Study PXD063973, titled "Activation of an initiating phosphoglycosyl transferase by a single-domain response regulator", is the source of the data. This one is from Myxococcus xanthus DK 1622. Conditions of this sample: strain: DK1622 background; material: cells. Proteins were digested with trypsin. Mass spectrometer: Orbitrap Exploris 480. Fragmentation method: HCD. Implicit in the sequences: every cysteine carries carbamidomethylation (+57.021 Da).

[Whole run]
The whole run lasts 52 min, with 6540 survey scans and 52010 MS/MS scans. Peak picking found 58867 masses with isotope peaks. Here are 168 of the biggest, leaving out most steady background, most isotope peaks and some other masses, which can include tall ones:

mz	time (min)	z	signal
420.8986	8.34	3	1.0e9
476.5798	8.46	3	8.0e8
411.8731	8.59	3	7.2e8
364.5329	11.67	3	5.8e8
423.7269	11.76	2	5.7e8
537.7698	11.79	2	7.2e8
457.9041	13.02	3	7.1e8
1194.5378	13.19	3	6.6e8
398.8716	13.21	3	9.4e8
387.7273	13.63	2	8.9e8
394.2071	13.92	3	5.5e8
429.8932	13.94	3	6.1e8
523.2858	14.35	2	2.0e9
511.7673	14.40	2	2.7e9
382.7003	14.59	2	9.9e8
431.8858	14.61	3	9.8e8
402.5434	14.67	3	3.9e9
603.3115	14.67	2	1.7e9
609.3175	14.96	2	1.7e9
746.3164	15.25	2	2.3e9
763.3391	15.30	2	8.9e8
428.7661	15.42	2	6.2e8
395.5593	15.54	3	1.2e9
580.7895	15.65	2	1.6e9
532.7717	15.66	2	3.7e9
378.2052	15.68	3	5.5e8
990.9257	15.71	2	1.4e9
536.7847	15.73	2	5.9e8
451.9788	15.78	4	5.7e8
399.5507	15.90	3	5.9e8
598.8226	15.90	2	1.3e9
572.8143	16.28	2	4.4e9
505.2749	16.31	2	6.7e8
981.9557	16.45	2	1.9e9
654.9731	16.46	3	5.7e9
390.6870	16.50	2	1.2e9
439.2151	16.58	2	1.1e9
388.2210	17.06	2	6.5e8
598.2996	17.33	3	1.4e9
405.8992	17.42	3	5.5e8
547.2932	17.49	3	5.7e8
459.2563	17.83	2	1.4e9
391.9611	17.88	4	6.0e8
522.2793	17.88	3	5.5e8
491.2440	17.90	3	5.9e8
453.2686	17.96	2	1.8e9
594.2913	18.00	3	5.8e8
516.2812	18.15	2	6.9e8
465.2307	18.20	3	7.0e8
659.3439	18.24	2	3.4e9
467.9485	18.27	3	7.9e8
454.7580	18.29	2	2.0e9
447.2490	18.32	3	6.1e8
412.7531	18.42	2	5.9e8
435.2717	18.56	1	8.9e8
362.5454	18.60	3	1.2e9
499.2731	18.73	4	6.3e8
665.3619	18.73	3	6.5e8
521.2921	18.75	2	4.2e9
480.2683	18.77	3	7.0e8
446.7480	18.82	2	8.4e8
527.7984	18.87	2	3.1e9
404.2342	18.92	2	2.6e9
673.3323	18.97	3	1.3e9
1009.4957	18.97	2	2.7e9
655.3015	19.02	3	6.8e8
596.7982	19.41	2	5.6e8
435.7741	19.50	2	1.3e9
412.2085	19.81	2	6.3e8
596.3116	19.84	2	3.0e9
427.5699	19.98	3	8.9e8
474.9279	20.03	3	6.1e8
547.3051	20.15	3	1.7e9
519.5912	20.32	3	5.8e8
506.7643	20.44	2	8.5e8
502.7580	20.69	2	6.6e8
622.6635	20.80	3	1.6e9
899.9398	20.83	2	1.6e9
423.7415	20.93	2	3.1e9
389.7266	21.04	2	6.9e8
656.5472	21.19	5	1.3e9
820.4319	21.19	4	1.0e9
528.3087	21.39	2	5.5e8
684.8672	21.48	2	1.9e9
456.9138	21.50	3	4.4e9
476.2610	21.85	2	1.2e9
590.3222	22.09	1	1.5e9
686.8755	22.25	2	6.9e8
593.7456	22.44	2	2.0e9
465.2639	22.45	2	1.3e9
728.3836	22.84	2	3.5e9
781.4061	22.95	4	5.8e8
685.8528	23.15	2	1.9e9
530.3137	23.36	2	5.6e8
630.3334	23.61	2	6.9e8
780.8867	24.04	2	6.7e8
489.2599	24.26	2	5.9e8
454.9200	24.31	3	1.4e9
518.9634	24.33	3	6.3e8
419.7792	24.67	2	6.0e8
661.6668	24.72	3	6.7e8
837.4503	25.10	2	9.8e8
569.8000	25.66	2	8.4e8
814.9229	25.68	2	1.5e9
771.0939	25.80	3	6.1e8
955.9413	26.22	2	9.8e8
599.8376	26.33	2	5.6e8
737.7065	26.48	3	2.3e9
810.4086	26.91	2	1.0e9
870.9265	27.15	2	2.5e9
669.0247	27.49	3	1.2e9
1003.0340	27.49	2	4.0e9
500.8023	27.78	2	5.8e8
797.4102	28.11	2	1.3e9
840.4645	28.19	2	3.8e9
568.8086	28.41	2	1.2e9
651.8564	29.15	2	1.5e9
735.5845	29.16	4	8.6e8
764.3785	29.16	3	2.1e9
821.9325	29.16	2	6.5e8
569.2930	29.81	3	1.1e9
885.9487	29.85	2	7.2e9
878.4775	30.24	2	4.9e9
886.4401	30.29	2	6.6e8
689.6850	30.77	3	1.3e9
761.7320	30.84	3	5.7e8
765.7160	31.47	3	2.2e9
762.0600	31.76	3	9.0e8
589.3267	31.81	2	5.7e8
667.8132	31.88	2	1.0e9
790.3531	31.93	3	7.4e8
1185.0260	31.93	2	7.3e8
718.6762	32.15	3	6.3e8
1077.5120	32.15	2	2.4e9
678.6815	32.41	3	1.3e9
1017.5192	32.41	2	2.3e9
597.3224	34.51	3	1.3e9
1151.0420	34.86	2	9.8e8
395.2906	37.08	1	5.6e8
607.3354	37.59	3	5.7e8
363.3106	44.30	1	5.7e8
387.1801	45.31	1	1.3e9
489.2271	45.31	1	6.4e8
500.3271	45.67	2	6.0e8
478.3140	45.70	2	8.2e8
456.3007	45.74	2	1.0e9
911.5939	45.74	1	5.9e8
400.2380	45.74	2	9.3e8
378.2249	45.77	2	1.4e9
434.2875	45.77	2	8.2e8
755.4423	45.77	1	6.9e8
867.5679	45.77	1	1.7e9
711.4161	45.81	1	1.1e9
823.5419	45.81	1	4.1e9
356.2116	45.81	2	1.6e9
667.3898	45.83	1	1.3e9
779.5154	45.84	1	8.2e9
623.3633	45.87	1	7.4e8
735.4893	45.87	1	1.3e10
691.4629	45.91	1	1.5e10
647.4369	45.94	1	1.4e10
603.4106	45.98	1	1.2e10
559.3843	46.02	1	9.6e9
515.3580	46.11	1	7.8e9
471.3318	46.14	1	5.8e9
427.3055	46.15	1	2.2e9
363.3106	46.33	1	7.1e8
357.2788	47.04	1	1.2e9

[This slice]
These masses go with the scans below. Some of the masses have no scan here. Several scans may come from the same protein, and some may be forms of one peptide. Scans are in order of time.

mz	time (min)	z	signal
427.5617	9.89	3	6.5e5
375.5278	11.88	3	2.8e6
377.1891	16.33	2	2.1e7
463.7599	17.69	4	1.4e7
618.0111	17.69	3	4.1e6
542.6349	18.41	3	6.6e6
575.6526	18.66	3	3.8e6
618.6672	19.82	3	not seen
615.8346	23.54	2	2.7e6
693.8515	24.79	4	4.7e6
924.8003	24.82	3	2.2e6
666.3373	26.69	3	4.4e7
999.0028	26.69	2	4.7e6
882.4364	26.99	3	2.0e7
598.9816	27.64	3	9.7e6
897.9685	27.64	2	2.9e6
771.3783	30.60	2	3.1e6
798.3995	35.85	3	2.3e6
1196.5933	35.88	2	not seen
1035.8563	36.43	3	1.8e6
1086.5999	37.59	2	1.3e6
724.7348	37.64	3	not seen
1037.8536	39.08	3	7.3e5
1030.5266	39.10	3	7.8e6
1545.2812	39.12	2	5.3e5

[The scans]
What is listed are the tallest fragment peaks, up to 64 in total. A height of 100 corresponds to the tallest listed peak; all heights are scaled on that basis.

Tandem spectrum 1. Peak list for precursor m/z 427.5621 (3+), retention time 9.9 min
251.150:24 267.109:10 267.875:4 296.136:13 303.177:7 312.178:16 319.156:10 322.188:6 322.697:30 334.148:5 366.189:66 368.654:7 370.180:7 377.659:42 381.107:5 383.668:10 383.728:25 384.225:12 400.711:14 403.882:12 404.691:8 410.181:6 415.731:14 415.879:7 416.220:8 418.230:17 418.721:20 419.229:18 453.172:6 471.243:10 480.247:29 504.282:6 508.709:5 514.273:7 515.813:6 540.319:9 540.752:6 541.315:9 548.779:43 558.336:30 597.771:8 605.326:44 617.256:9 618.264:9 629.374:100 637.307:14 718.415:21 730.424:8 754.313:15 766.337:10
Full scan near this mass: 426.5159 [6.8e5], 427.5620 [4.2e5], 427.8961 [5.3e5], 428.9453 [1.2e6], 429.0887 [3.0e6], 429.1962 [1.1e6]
Assignments: y_9^3 (366.189) | y_10^2 (605.326) | y_9^2 (548.779) | y_5^2 (322.697) | y_8^2 (480.247) | y_7^2 (415.731) | y_10^3 (403.882) | b_6^2 (319.156) | y_8-H2O^2 (471.243) | y_4-NH3 (514.273) | b_3 (322.188) | internal-HEAD (453.172)
Candidate: ALHEADIAERR, 99%
From: Uncharacterized protein (MXAN_4101, Q1D4Z4)

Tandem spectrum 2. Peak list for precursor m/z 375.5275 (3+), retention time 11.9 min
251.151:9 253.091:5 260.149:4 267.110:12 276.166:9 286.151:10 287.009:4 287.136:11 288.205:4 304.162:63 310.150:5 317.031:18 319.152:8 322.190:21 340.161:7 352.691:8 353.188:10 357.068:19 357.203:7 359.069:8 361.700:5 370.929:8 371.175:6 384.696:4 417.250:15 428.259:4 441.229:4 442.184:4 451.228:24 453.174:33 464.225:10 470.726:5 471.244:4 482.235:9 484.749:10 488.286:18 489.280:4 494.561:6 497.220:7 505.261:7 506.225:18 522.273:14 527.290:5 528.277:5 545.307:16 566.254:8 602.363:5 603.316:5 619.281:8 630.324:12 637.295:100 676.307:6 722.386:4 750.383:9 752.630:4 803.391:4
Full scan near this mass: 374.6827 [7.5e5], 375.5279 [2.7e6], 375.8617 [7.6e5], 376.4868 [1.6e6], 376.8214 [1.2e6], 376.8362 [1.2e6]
Against scan 1, the neutral mass is about 156.10 Da lighter. Recurring here: that scan's b_3 and b_6^2. Shifted by that mass, divided by the ion's charge: scan 1's y_9^2 to 470.726 (y_8^2 here).
Assignments: b_6 (637.295) | y_2 (304.162) | internal-HEAD (453.174) | b_4 (451.228) | b_3 (322.190) | y_4 (488.286) | b_5 (522.273) | internal-HE (267.110) | y_2-NH3 (287.136) | y_2-H2O (286.151) | internal-LH (251.151) | b_7 (750.383) | b_6^2 (319.152) | b_6-H2O (619.281) | b_6-H2O^2 (310.150) | y_8^2 (470.726) | y_5 (603.316) | y_7 (803.391) | a_7 (722.386)
Candidate: ALHEADIAER, 99%
From: Uncharacterized protein (MXAN_4101, Q1D4Z4)

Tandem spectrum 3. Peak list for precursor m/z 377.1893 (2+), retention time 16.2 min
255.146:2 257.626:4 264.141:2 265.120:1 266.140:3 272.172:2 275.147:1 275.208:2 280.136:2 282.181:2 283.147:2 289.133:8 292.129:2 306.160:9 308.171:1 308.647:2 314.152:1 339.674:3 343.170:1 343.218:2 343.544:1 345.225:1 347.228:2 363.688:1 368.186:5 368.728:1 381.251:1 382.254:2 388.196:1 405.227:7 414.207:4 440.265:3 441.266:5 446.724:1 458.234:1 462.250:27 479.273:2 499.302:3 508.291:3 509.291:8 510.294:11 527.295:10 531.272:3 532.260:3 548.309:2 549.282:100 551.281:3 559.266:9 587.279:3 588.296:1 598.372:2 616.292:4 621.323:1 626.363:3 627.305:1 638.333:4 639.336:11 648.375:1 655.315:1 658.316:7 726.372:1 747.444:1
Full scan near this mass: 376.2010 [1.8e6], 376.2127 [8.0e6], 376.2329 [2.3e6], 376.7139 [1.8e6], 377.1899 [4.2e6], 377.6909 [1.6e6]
Assignments: y_5 (549.282) | y_4 (462.250) | y_2 (306.160) | y_2-NH3 (289.133) | y_3 (405.227) | p-H2O^2 (368.186) | y_5-H2O (531.272) | y_5-H2O^2 (266.140) | y_5-NH3 (532.260) | y_6-H2O^2 (339.674) | b_3 (292.129) | y_5^2 (275.147)
Candidate: GFSGVMR, 95%
From: Large ribosomal subunit protein uL3 (rplC, Q1D706)

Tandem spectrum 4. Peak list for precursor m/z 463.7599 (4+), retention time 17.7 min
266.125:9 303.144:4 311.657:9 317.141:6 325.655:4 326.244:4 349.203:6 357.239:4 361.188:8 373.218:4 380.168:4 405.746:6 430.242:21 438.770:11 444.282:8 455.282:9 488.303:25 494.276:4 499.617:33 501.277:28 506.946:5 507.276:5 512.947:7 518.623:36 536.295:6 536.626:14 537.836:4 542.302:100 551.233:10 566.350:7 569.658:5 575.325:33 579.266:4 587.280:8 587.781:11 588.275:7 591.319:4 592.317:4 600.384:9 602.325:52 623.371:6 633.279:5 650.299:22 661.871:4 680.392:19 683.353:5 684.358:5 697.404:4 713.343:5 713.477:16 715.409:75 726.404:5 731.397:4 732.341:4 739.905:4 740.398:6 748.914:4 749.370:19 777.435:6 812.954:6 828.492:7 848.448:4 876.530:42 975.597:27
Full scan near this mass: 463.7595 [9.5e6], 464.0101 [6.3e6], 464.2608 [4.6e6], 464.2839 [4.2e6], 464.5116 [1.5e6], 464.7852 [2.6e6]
Assignments: y_15^3 (542.302) | y_7 (876.530) | y_14^3 (518.623) | y_13^3 (499.617) | y_16^3 (575.325) | y_8 (975.597) | y_8^2 (488.303) | y_12^2 (680.392) | y_7^2 (438.770) | y_5 (600.384) | internal-AGH (266.125) | y_4 (444.282) | y_10^2 (566.350) | y_14^2 (777.435) | y_11^2 (623.371) | y_15^2 (812.954) | internal-AGHN (380.168) | y_13^2 (748.914) | y_6^2 (357.239) | y_9^2 (537.836)
Candidate: GAVAGHNNGVVYIRPSIK, 99%
From: Large ribosomal subunit protein uL3 (rplC, Q1D706)
Another precursor seems to contribute: VLLTAGPTR, 2+, precursor 464.28. Ions: b_3 (326.244) | y_3 (373.218) | y_4 (430.242) | y_5 (501.277) | y_6 (602.325) | y_7 (715.409) | y_8 (828.492)

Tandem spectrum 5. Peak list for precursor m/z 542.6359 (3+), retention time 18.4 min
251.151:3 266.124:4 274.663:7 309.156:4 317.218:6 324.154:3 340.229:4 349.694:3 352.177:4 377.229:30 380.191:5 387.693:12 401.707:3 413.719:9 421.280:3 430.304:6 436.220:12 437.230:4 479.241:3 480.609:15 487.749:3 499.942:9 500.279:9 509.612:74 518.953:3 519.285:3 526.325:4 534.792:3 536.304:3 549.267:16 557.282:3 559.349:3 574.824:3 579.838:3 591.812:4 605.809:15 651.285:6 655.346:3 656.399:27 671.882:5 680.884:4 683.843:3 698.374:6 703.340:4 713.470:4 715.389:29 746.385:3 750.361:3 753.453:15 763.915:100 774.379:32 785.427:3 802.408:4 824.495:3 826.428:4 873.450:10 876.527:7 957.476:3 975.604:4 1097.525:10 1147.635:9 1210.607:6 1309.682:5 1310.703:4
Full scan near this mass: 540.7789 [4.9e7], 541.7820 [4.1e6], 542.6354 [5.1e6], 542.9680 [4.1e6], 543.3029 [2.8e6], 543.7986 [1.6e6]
Assignments: y_13^3 13C (500.279) | y_13^3 (499.942) | y_7 (876.527) | b_7 (651.285) | y_12-H2O^2 (671.882) | b_3 (266.124) | y_6 (713.470) | y_8 (975.604) | b_11^2 (591.812) | y_12^2 (680.884) | y_14^3 13C (519.285) | y_14^3 (518.953) | b_13^2 (683.843) | b_8 (750.361)
Candidate: AGHNDGVVYIRPSIK, 55%
From: Large ribosomal subunit protein uL3 (rplC, Q1D706) (or a close relative), if the peptide is right

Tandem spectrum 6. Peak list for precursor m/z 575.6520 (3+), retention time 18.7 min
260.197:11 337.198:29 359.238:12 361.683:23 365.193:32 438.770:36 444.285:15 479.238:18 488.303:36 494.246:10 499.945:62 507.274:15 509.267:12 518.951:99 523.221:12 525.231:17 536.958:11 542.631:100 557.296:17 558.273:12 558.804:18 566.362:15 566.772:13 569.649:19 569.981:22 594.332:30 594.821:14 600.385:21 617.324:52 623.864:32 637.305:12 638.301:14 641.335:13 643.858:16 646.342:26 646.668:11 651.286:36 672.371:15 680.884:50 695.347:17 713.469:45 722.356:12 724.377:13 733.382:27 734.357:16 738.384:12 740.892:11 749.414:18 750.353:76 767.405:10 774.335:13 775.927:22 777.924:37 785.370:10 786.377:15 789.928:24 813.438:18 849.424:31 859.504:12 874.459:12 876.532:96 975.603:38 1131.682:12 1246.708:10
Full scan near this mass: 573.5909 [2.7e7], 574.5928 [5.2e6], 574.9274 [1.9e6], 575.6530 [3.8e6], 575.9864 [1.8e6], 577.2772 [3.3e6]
Assignments: y_15^3 (542.631) | y_14^3 (518.951) | y_7 (876.532) | b_8 (750.353) | y_13^3 (499.945) | y_12^2 (680.884) | y_6 (713.469) | y_8 (975.603) | y_14^2 (777.924) | b_7 (651.286) | y_7^2 (438.770) | y_8^2 (488.303) | b_4 (365.193) | y_11^2 (623.864) | b_9 (849.424) | a_4 (337.198) | b_14^2 (733.382) | b_15^2 (789.928) | p-NH3^3 (569.981) | y_5 (600.385) | p-H2O^3 (569.649) | y_15^2 (813.438) | y_13^2 (749.414) | b_5 (479.238) | y_12-NH3^2 (672.371) | y_4 (444.285) | b_14-H2O^2 (724.377) | b_12^2 (641.335) | y_10 (1131.682) | y_7-NH3 (859.504) | a_8 (722.356) | y_2 (260.197) | y_13-NH3^2 (740.892) | y_11 (1246.708)
Candidate: VAGHNDGVVYIRPSIK, 99%
From: Large ribosomal subunit protein uL3 (rplC, Q1D706) (or a close relative)

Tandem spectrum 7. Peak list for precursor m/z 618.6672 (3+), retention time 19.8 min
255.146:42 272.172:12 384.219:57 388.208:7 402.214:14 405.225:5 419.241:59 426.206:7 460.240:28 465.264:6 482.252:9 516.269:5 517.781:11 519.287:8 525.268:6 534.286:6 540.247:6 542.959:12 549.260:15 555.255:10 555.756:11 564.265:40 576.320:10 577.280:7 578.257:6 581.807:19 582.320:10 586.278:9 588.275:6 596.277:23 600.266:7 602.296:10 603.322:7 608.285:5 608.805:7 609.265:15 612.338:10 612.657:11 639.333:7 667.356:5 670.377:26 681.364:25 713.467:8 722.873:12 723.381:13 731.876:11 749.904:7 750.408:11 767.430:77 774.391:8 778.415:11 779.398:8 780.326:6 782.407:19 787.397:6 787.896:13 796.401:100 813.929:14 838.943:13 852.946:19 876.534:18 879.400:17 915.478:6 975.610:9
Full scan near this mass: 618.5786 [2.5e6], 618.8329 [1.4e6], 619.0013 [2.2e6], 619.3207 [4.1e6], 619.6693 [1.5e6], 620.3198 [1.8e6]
Against scan 6, the neutral mass is about 129.05 Da heavier. Recurring here: that scan's y_6, y_7 and y_8. Shifted by that mass, divided by the ion's charge: scan 6's b_5 to 608.285 (b_7 here), b_7 to 780.326 (b_9 here), b_8 to 879.400 (b_10 here), y_13^2 to 813.929 (y_15^2 here), y_13^3 to 542.959 (y_15^3 here).
Assignments: y_12^2 (681.364) | y_7 (876.534) | b_10 (879.400) | y_15^2 (813.929) | y_15^3 (542.959) | y_14^2 (778.415) | y_13^2 13C (750.408) | p-H2O^3 (612.657) | y_8 (975.610) | y_6 (713.467) | y_13^2 (749.904) | b_9 (780.326) | b_7 (608.285)
Candidate: GAVAGHN[Deamidated]DGVVYIRPSIK, 90%
From: Large ribosomal subunit protein uL3 (rplC, Q1D706) (or a close relative)

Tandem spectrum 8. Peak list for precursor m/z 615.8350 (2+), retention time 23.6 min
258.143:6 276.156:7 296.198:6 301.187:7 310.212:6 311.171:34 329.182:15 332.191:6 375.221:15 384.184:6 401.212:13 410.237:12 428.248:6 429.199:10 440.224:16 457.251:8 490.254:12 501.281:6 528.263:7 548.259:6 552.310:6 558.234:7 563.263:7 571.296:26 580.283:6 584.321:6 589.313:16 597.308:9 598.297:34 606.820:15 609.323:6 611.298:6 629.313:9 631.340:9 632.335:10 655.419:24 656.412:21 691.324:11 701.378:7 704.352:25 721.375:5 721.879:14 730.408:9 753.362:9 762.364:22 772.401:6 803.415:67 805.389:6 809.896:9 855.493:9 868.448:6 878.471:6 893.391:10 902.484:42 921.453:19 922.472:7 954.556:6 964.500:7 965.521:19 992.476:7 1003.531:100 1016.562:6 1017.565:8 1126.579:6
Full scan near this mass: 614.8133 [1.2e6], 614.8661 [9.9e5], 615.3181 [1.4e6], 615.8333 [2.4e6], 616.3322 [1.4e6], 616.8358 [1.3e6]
Assignments: y_9 (1003.531) | y_7 (803.415) | y_8 (902.484) | b_3-H2O (311.171) | y_6 (704.352) | y_5 (589.313) | p-H2O^2 (606.820) | b_3 (329.182) | y_3 (375.221) | b_4-H2O (410.237) | y_4 (490.254) | internal-VDVD (429.199) | a_3 (301.187) | y_2 (276.156) | y_2-H2O (258.143) | b_4 (428.248)
Candidate: NLTVVDVDVEK, 99%
From: Large ribosomal subunit protein uL3 (rplC, Q1D706)

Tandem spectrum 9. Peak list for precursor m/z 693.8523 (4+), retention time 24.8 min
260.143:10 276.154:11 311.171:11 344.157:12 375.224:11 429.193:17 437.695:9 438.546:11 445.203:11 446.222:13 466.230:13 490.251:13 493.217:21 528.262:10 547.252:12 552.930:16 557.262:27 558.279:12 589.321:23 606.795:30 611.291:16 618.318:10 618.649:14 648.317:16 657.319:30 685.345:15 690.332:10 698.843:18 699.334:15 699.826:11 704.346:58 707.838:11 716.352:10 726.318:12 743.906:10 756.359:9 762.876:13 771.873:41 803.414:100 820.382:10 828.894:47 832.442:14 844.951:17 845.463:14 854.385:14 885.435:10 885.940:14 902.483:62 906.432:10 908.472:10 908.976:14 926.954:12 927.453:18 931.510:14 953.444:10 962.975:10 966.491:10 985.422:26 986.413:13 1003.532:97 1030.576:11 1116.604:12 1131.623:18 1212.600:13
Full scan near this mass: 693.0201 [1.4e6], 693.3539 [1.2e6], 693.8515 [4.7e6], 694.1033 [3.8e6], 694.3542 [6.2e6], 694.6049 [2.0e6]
Relative to scan 8, this peptide measures about 1541.72 Da heavier. The peaks in common include scan 8's y_2, y_3, y_4, y_5, y_6, y_7, y_8 and y_9.
Assignments: y_7 (803.414) | y_9 (1003.532) | y_8 (902.483) | y_6 (704.346) | b_15^2 (828.894) | b_14^2 (771.873) | b_11^2 (606.795) | b_12^2 (657.319) | b_10^2 (557.262) | y_5 (589.321) | b_17-NH3^2 (927.453) | b_13-H2O^2 (698.843) | b_15^3 (552.930) | internal-PGHYGV (611.291) | b_12-H2O^2 (648.317) | b_13-NH3^2 (699.334) | b_16^2 13C (885.940) | y_4 (490.251) | internal-TQN (344.157) | b_17-H2O^2 (926.954) | y_2 (276.154) | b_13^2 (707.838) | y_3 (375.224) | b_12^3 (438.546) | internal-TTQN (445.203) | b_2 (260.143) | b_16^2 (885.435) | b_15-NH3^2 (820.382)
Candidate: KMPGHYGVDQVTTQNLTVVDVDVEK, 99%
From: Large ribosomal subunit protein uL3 (rplC, Q1D706)

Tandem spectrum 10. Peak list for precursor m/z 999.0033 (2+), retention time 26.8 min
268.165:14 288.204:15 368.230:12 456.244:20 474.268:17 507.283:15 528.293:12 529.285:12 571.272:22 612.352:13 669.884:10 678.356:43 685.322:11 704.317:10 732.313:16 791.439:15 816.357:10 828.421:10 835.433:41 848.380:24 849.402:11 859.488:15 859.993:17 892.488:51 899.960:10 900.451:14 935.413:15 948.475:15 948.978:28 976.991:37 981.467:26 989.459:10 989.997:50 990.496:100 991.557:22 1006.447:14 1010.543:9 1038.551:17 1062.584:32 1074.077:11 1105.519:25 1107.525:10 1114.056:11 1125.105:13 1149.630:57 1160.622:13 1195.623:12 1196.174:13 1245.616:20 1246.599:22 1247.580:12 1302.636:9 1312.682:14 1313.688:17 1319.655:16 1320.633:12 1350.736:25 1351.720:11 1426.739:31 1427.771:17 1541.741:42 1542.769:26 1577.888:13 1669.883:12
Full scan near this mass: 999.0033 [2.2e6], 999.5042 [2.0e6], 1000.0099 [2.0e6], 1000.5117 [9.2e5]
Assignments: p-NH3^2 (990.496) | y_11 (1149.630) | y_8 (892.488) | p-H2O^2 (989.997) | y_6 (678.356) | y_14 (1541.741) | y_15^2 (835.433) | y_10 (1062.584) | y_13 (1426.739) | y_17^2 13C (948.978) | b_10 (1105.519) | b_7 (848.380) | b_5 (571.272) | y_9 (991.557) | b_4 (456.244) | y_4 (474.268) | y_12 13C (1313.688) | b_12 (1319.655) | y_17^2 (948.475) | y_2 (288.204) | y_7 (791.439) | b_8 (935.413) | y_12 (1312.682) | b_9 (1006.447) | y_15 (1669.883) | b_6 (685.322) | y_16^2 (899.960) | b_12-NH3 (1302.636)
Candidate: TPEKDNYSAVTIGFGEIR, 99%
From: Large ribosomal subunit protein uL3 (rplC, Q1D706)

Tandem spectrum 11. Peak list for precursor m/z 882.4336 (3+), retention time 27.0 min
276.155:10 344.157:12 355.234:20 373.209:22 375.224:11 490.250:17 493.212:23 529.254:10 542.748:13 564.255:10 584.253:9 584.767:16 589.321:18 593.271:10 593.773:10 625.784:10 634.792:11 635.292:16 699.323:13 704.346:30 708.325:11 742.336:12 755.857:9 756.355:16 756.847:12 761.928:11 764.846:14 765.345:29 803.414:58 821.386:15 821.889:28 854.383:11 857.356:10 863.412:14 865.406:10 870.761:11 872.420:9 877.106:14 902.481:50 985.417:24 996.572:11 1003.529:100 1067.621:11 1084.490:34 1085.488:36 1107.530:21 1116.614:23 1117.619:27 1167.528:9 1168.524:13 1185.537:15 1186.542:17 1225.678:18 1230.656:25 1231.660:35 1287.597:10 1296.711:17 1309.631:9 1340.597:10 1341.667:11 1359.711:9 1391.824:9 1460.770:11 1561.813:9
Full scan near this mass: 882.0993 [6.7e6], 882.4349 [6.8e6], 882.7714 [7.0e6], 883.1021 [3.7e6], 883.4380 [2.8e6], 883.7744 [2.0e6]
Assignments: y_9 (1003.529) | y_7 (803.414) | y_8 (902.481) | b_10 13C (1085.488) | y_11 13C (1231.660) | b_10 (1084.490) | y_6 (704.346) | b_14^2 (765.345) | b_15^2 (821.889) | y_10 13C (1117.619) | y_11 (1230.656) | b_9 (985.417) | y_10 (1116.614) | b_9^2 (493.212) | y_5 (589.321) | y_4 (490.250) | b_11 13C (1186.542) | b_11-NH3^2 (584.767) | b_12-NH3^2 (635.292) | b_11 (1185.537) | b_16-H2O^2 (863.412) | b_11-NH3 (1168.524) | b_10^2 (542.748) | b_13-H2O^2 (699.323) | b_7 (742.336) | y_13 (1460.770) | b_12-H2O^2 (634.792) | y_3 (375.224) | b_13^2 (708.325) | b_11^2 13C (593.773) | b_8 (857.356) | y_2 (276.155) | b_11^2 (593.271) | y_12 (1359.711) | y_14 (1561.813) | b_11-H2O (1167.528)
Candidate: MPGHYGVDQVTTQ[Deamidated]NLTVVDVDVEK, 40% or MPGHYGVDQVTTQN[Deamidated]LTVVDVDVEK, 35% or MPGHYGVDQVTTQNLTVVDVDVEK with an M+1 precursor, 20%
From: Large ribosomal subunit protein uL3 (rplC, Q1D706)

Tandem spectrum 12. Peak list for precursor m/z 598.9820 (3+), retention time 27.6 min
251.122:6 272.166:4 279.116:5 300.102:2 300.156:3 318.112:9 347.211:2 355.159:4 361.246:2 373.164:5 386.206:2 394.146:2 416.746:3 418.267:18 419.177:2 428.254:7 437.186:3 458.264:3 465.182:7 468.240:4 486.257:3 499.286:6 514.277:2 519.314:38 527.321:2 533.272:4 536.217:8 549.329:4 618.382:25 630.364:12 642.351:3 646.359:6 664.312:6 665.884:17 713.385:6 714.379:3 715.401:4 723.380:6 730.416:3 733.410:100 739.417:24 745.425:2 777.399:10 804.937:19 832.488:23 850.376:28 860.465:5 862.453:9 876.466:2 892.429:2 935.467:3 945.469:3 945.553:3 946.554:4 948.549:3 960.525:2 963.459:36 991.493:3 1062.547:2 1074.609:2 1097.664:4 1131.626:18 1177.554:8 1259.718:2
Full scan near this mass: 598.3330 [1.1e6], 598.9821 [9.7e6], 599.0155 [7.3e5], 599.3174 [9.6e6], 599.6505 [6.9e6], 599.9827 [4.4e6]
Assignments: y_7 (733.410) | y_5 (519.314) | b_9 (963.459) | b_8 (850.376) | y_6 (618.382) | y_14^2 (739.417) | y_8 (832.488) | y_15^2 (804.937) | y_11 (1131.626) | y_4 (418.267) | y_13^2 (665.884) | y_12^2 (630.364) | b_3 (318.112) | y_16^2 (862.453) | b_11 (1177.554) | b_5 (536.217) | b_4 (465.182) | internal-MF-CO (251.122) | b_6 (664.312) | internal-MF (279.116) | y_7-H2O (715.401) | y_9 13C (946.554) | a_9 (935.467) | a_4 (437.186) | y_9 (945.553) | y_14-H2O^2 (730.416) | internal-GEL (300.156) | y_8^2 (416.746) | internal-AKGE (386.206) | y_3 (361.246) | internal-FAK (347.211) | internal-DMF (394.146) | b_3-H2O (300.102) | y_10 (1074.609) | y_12 (1259.718)
Candidate: ADMFAKGELVDVTGITK, 99%
From: Large ribosomal subunit protein uL3 (rplC, Q1D706)

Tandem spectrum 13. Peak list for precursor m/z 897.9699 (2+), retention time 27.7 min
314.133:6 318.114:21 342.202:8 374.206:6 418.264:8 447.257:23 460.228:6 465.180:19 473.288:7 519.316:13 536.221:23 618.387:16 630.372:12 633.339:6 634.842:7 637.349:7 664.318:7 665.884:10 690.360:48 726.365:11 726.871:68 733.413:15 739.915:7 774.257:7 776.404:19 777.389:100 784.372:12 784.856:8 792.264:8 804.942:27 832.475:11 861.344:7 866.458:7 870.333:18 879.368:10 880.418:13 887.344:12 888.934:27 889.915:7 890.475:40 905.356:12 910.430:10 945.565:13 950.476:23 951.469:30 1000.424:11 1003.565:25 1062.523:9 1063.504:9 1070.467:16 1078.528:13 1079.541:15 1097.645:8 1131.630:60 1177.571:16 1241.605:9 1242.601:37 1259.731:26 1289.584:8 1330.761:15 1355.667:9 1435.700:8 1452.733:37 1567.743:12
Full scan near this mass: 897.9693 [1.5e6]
The same neutral mass as scan 12, in a different charge state and at about the same time. Recurring here: that scan's y_7, y_8, y_9, y_11, y_12, y_12^2, y_13^2 and y_15^2.
Assignments: y_11 (1131.630) | y_15^2 (804.942) | y_12 (1259.731) | b_5 (536.221) | b_3 (318.114) | b_4 (465.180) | b_11 (1177.571) | y_6 (618.387) | y_13 (1330.761) | y_7 (733.413) | y_5 (519.316) | y_9 (945.565) | y_12^2 (630.372) | y_8 (832.475) | y_13^2 (665.884) | b_10 (1062.523) | internal-ELV (342.202) | y_4 (418.264) | y_9^2 (473.288) | b_6 (664.318)
Candidate: ADMFAKGELVDVTGITK, 99%
From: Large ribosomal subunit protein uL3 (rplC, Q1D706)

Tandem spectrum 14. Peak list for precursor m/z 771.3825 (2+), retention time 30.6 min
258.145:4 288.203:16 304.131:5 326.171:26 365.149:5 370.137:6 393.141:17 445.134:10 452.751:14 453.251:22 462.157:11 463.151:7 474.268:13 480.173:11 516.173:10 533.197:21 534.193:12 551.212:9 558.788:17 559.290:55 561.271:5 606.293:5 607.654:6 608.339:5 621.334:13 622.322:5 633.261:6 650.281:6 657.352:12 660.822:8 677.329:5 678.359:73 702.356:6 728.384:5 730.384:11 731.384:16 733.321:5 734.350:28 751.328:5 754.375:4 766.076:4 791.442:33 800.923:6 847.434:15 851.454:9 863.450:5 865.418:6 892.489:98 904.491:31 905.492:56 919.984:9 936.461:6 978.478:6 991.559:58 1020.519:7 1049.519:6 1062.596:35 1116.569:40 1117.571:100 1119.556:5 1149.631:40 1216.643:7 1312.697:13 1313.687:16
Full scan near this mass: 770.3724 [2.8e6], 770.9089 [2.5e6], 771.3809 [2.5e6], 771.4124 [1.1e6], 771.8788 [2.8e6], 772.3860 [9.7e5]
Against scan 10, this peptide measures about 455.24 Da lighter. Shared peaks include scan 10's y_4, y_6, y_7, y_8, y_9, y_10, y_11 and y_12. Shifted by that mass: that scan's b_7 to 393.141 (b_3 here), b_8 to 480.173 (b_4 here), b_9 to 551.212 (b_5 here), b_10 to 650.281 (b_6 here).
Assignments: y_8 (892.489) | y_6 (678.359) | y_9 (991.559) | y_11 (1149.631) | y_10 (1062.596) | y_7 (791.442) | b_5-H2O (533.197) | b_3 (393.141) | y_2 (288.203) | y_5 (621.334) | y_12 (1312.697) | y_4 (474.268) | b_4 (480.173) | b_5 (551.212) | b_4-NH3 (463.151) | b_6 (650.281) | a_3 (365.149) | b_7 (751.328) | b_7-H2O (733.321) | internal-SAV (258.145)
Candidate: DNYSAVTIGFGEIR, 99%
From: Large ribosomal subunit protein uL3 (rplC, Q1D706)

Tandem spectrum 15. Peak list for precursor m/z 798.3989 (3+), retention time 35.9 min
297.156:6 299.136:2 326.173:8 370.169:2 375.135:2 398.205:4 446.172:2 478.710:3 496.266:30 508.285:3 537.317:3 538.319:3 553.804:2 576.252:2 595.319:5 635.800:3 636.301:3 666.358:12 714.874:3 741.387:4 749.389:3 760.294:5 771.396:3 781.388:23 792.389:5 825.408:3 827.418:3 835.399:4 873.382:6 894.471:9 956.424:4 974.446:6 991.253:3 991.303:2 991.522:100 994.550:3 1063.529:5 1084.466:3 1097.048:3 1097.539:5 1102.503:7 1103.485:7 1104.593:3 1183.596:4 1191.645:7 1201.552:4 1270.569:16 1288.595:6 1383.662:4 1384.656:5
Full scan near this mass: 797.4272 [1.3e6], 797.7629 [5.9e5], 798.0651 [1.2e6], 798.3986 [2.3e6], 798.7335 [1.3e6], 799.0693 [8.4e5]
Assignments: y_9 (991.522) | y_9^2 (496.266) | y_7 (781.388) | b_13-H2O (1270.569) | y_6 (666.358) | y_8 (894.471) | internal-PLD (326.173) | y_11 (1191.645) | b_9 (873.382) | b_13 (1288.595) | y_5 (595.319) | b_14-NH3 (1384.656) | p-NH3^3 (792.389) | b_8 (760.294) | b_10-H2O (956.424) | b_12 (1201.552) | b_14-H2O (1383.662) | b_11-H2O (1084.466) | y_4 (508.285) | b_4 (375.135) | b_5 (446.172)
Candidate: GEGMAGEQLTQVSIPLDASSVFR with an M+1 precursor, 99%
From: FrgA protein (frgA, Q1DD83)

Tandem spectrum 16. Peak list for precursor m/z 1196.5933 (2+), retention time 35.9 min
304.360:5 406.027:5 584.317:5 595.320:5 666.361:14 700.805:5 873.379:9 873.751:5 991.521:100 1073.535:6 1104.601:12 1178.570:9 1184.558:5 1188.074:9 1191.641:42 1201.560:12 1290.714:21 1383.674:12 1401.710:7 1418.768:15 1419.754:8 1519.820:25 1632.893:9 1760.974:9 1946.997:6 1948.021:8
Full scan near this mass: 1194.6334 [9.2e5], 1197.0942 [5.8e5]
Assignments: y_9 (991.521) | y_11 (1191.641) | y_14 (1519.820) | y_12 (1290.714) | y_13 (1418.768) | y_6 (666.361) | b_14-H2O (1383.674) | y_10 (1104.601) | b_12 (1201.560) | b_9 (873.379) | p-NH3^2 (1188.074) | y_16 (1760.974) | y_15 (1632.893) | y_18 (1946.997) | y_5 (595.320)
Candidate: GEGMAGEQLTQVSIPLDASSVFR, 99%
From: FrgA protein (frgA, Q1DD83)

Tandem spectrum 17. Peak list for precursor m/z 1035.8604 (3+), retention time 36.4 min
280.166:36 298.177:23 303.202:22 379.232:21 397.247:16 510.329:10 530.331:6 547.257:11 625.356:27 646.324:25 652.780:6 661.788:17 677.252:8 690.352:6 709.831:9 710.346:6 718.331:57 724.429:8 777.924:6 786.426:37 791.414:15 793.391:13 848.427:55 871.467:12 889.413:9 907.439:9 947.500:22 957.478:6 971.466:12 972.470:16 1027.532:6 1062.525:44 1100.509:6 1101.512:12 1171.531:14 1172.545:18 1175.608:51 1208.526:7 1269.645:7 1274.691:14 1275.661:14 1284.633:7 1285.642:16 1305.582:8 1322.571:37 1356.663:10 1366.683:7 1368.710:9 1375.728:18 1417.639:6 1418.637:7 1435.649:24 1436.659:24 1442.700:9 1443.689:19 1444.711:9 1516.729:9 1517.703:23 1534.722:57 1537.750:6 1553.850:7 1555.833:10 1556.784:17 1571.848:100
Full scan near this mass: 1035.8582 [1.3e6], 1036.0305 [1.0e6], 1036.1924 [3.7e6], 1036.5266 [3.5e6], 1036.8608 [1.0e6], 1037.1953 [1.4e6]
Assignments: y_15 (1571.848) | b_14 (1534.722) | y_8 (848.427) | y_11 (1175.608) | y_10 (1062.525) | y_15^2 (786.426) | b_12 (1322.571) | internal-PVT-H2O (280.166) | internal-PVTVID (625.356) | b_6 (646.324) | b_13 13C (1436.659) | b_13 (1435.649) | b_14-NH3 (1517.703) | internal-PVT (298.177) | y_3 (303.202) | y_9 (947.500) | y_13 (1375.728) | internal-VPVT (397.247) | y_7 (791.414) | y_12 (1274.691) | b_7 (793.391) | b_5 (547.257) | internal-PVTVI (510.329) | b_14-H2O (1516.729) | b_8 (907.439) | b_8-H2O (889.413) | b_11 (1208.526) | y_15-H2O (1553.850) | b_13-NH3 (1418.637) | y_6 (690.352) | b_13-H2O (1417.639) | y_15-NH3^2 (777.924) | y_5 (530.331)
Candidate: IGM[Oxidation]TQVFNDEGNLVPVTVIDVGTCQVVGK, 99%
From: Large ribosomal subunit protein uL3 (rplC, Q1D706)

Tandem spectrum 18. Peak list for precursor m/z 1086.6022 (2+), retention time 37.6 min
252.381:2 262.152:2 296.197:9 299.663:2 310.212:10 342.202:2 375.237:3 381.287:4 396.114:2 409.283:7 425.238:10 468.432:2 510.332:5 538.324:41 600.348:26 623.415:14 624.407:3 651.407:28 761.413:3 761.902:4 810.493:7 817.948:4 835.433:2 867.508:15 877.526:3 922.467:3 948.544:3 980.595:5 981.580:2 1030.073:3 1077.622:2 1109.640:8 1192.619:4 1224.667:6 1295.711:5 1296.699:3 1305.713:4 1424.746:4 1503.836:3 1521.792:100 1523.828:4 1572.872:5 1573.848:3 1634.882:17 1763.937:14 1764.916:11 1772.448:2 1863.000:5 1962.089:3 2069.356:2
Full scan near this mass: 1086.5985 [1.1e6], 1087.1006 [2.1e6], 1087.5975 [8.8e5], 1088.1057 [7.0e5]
Assignments: y_15 (1521.792) | b_5 (538.324) | b_6 (651.407) | y_6 (600.348) | y_16 (1634.882) | y_9 (867.508) | a_6 (623.415) | y_17 (1763.937) | b_3 (310.212) | internal-PVV (296.197) | y_11 (1109.640) | b_4 (409.283) | y_8 (810.493) | y_12 (1224.667) | y_13 (1295.711) | y_10 (980.595) | y_18 (1863.000) | b_15 (1572.872) | a_5 (510.332) | a_4 (381.287) | b_12 (1305.713) | b_11 (1192.619) | y_14 (1424.746) | y_16^2 (817.948) | y_20^2 (1030.073) | y_3 (375.237) | b_9 (948.544) | y_19 (1962.089) | y_15^2 (761.413) | y_2 (262.152) | internal-VEL (342.202)
Candidate: LPVVELPEADELGPIPGALSR, 99%
From: FrgA protein (frgA, Q1DD83)

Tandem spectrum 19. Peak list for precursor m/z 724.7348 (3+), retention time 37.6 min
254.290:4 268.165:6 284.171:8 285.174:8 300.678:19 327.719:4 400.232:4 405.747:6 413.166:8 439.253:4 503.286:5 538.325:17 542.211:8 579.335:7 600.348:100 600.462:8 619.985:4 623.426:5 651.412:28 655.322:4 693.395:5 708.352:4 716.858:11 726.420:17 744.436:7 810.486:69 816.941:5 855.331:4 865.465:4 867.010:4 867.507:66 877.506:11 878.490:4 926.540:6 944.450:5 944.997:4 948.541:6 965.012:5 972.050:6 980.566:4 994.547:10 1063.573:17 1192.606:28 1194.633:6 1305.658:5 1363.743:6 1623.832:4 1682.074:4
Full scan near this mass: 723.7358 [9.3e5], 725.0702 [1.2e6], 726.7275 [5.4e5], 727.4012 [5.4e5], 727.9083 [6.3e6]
The same neutral mass as scan 18, at another charge and at about the same time. Shared peaks include that scan's b_5, b_6, b_9, b_11, y_6, y_8 and y_9.
Assignments: y_6 (600.348) | y_8 (810.486) | y_9 (867.507) | b_6 (651.412) | b_11 (1192.606) | y_6^2 (300.678) | b_5 (538.325) | b_10 (1063.573) | b_8 (877.506) | internal-PEADE (542.211) | internal-PEAD (413.166) | b_9 (948.541) | internal-LGP (268.165) | y_8^2 (405.747)
Candidate: LPVVELPEADELGPIPGALSR, 99%
From: FrgA protein (frgA, Q1DD83)

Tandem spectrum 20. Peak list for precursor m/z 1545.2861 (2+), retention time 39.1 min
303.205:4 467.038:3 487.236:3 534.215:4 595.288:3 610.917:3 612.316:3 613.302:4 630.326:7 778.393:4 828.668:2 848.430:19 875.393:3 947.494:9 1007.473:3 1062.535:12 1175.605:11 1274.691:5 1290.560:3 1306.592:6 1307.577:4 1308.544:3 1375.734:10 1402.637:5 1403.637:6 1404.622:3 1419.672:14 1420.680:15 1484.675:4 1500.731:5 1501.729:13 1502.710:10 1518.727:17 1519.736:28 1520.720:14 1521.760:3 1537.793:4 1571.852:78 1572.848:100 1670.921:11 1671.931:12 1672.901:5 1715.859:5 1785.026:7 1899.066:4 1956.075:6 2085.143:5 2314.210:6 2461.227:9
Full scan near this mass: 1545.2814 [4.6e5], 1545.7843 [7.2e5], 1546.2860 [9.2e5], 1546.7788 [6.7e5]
Against scan 17, this peptide measures about 16.00 Da lighter. The peaks in common include that scan's y_3, y_8, y_9, y_10, y_11, y_12, y_13 and y_15. Moved by the same mass: that scan's b_6 to 630.326, b_12 to 1306.592, b_13 to 1419.672, b_14 to 1518.727.
Assignments: y_15 13C (1572.848) | y_15 (1571.852) | b_14 13C (1519.736) | y_8 (848.430) | b_14 (1518.727) | b_13 13C (1420.680) | b_13 (1419.672) | b_14-NH3 (1501.729) | y_16 13C (1671.931) | y_10 (1062.535) | y_16 (1670.921) | y_11 (1175.605) | y_13 (1375.734) | y_9 (947.494) | b_6 (630.326) | b_13-NH3 13C (1403.637) | b_12 (1306.592) | b_13-NH3 (1402.637) | b_14-H2O (1500.731) | y_12 (1274.691) | b_6-NH3 (613.302) | y_3 (303.205) | b_6-H2O (612.316) | internal-CQVV (487.236)
Candidate: IGMTQVFNDEGNLVPVTVIDVGTCQVVGK, 90%
From: Large ribosomal subunit protein uL3 (rplC, Q1D706)

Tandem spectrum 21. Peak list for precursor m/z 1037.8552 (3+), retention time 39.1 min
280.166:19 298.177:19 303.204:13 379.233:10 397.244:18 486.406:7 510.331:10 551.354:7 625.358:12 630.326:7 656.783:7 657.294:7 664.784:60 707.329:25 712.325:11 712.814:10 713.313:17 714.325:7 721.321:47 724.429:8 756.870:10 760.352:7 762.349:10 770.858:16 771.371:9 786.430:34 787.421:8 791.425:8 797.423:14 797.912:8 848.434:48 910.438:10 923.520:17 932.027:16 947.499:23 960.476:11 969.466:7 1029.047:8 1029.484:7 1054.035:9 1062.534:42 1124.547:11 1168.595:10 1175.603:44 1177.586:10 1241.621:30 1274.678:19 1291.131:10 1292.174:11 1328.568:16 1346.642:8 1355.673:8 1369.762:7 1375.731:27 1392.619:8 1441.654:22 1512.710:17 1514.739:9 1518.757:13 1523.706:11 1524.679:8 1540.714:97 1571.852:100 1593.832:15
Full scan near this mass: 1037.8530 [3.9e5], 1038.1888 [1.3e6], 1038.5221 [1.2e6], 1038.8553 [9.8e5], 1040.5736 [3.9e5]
Assignments: y_15 (1571.852) | b_14 (1540.714) | y_8 (848.434) | y_11 (1175.603) | y_10 (1062.534) | y_15^2 (786.430) | y_23^2 (1241.621) | y_13 (1375.731) | y_9 (947.499) | b_13 (1441.654) | internal-PVT (298.177) | internal-PVT-H2O (280.166) | y_12 (1274.678) | internal-VPVT (397.244) | a_14 (1512.710) | b_12 (1328.568) | y_3 (303.204) | internal-PVTVID (625.358) | b_14-NH3 (1523.706) | y_24^2 (1291.131) | internal-PVTVI (510.331) | b_6 (630.326)
Candidate: IGMTQVFNDEGNLVPVTVIDVGTCQVVGK + a sodium ion in place of a proton (+21.982 Da) (site open), 40%
From: Large ribosomal subunit protein uL3 (rplC, Q1D706), if the peptide is right

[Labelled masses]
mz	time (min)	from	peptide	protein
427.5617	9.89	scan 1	ALHEADIAERR	Uncharacterized protein (Q1D4Z4)
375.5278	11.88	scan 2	ALHEADIAER	Uncharacterized protein (Q1D4Z4)
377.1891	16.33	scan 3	GFSGVMR	rplC
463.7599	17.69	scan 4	GAVAGHNNGVVYIRPSIK	rplC
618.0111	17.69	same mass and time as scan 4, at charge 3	GAVAGHNNGVVYIRPSIK	rplC
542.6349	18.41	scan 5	AGHNDGVVYIRPSIK (uncertain)	rplC (or a close relative), if the peptide is right
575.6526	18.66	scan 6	VAGHNDGVVYIRPSIK	rplC (or a close relative)
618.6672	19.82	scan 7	GAVAGHN[Deamidated]DGVVYIRPSIK	rplC (or a close relative)
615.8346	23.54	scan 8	NLTVVDVDVEK	rplC
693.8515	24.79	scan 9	KMPGHYGVDQVTTQNLTVVDVDVEK	rplC
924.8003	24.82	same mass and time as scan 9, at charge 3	KMPGHYGVDQVTTQNLTVVDVDVEK	rplC
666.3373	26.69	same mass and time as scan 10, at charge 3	TPEKDNYSAVTIGFGEIR	rplC
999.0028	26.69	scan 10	TPEKDNYSAVTIGFGEIR	rplC
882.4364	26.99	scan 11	MPGHYGVDQVTTQ[Deamidated]NLTVVDVDVEK (modification uncertain)	rplC
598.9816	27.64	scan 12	ADMFAKGELVDVTGITK	rplC
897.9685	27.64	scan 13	ADMFAKGELVDVTGITK	rplC
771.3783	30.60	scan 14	DNYSAVTIGFGEIR	rplC
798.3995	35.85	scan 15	GEGMAGEQLTQVSIPLDASSVFR with an M+1 precursor	frgA
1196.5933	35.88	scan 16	GEGMAGEQLTQVSIPLDASSVFR	frgA
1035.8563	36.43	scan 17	IGM[Oxidation]TQVFNDEGNLVPVTVIDVGTCQVVGK	rplC
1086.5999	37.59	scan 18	LPVVELPEADELGPIPGALSR	frgA
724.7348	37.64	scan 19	LPVVELPEADELGPIPGALSR	frgA
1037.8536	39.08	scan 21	IGMTQVFNDEGNLVPVTVIDVGTCQVVGK with a sodium ion in place of a proton (+21.982 Da); the site is not settled (only a guess)	rplC, if the peptide is right
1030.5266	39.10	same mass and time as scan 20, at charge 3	IGMTQVFNDEGNLVPVTVIDVGTCQVVGK	rplC
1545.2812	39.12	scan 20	IGMTQVFNDEGNLVPVTVIDVGTCQVVGK	rplC

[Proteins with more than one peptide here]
- Scans 1 and 2: 2 peptides of Uncharacterized protein (MXAN_4101, Q1D4Z4). These scans cover residues 61-71 of its 91 residues.
- Scans 3, 4, 6, 7, 8, 9, 10, 11, 12, 13, 14, 17 and 20: 11 peptides of Large ribosomal subunit protein uL3 (rplC, Q1D706). These scans cover residues 9-37, 39-56, 100-116, 119-125, 163-187 and 194-211 of its 224 residues. 2 of the peptides could also come from a close relative. Scans 5 and 21 may belong here too.
- Scans 15, 16, 18 and 19: 2 peptides of FrgA protein (frgA, Q1DD83). These scans cover residues 481-503 and 705-725 of its 942 residues.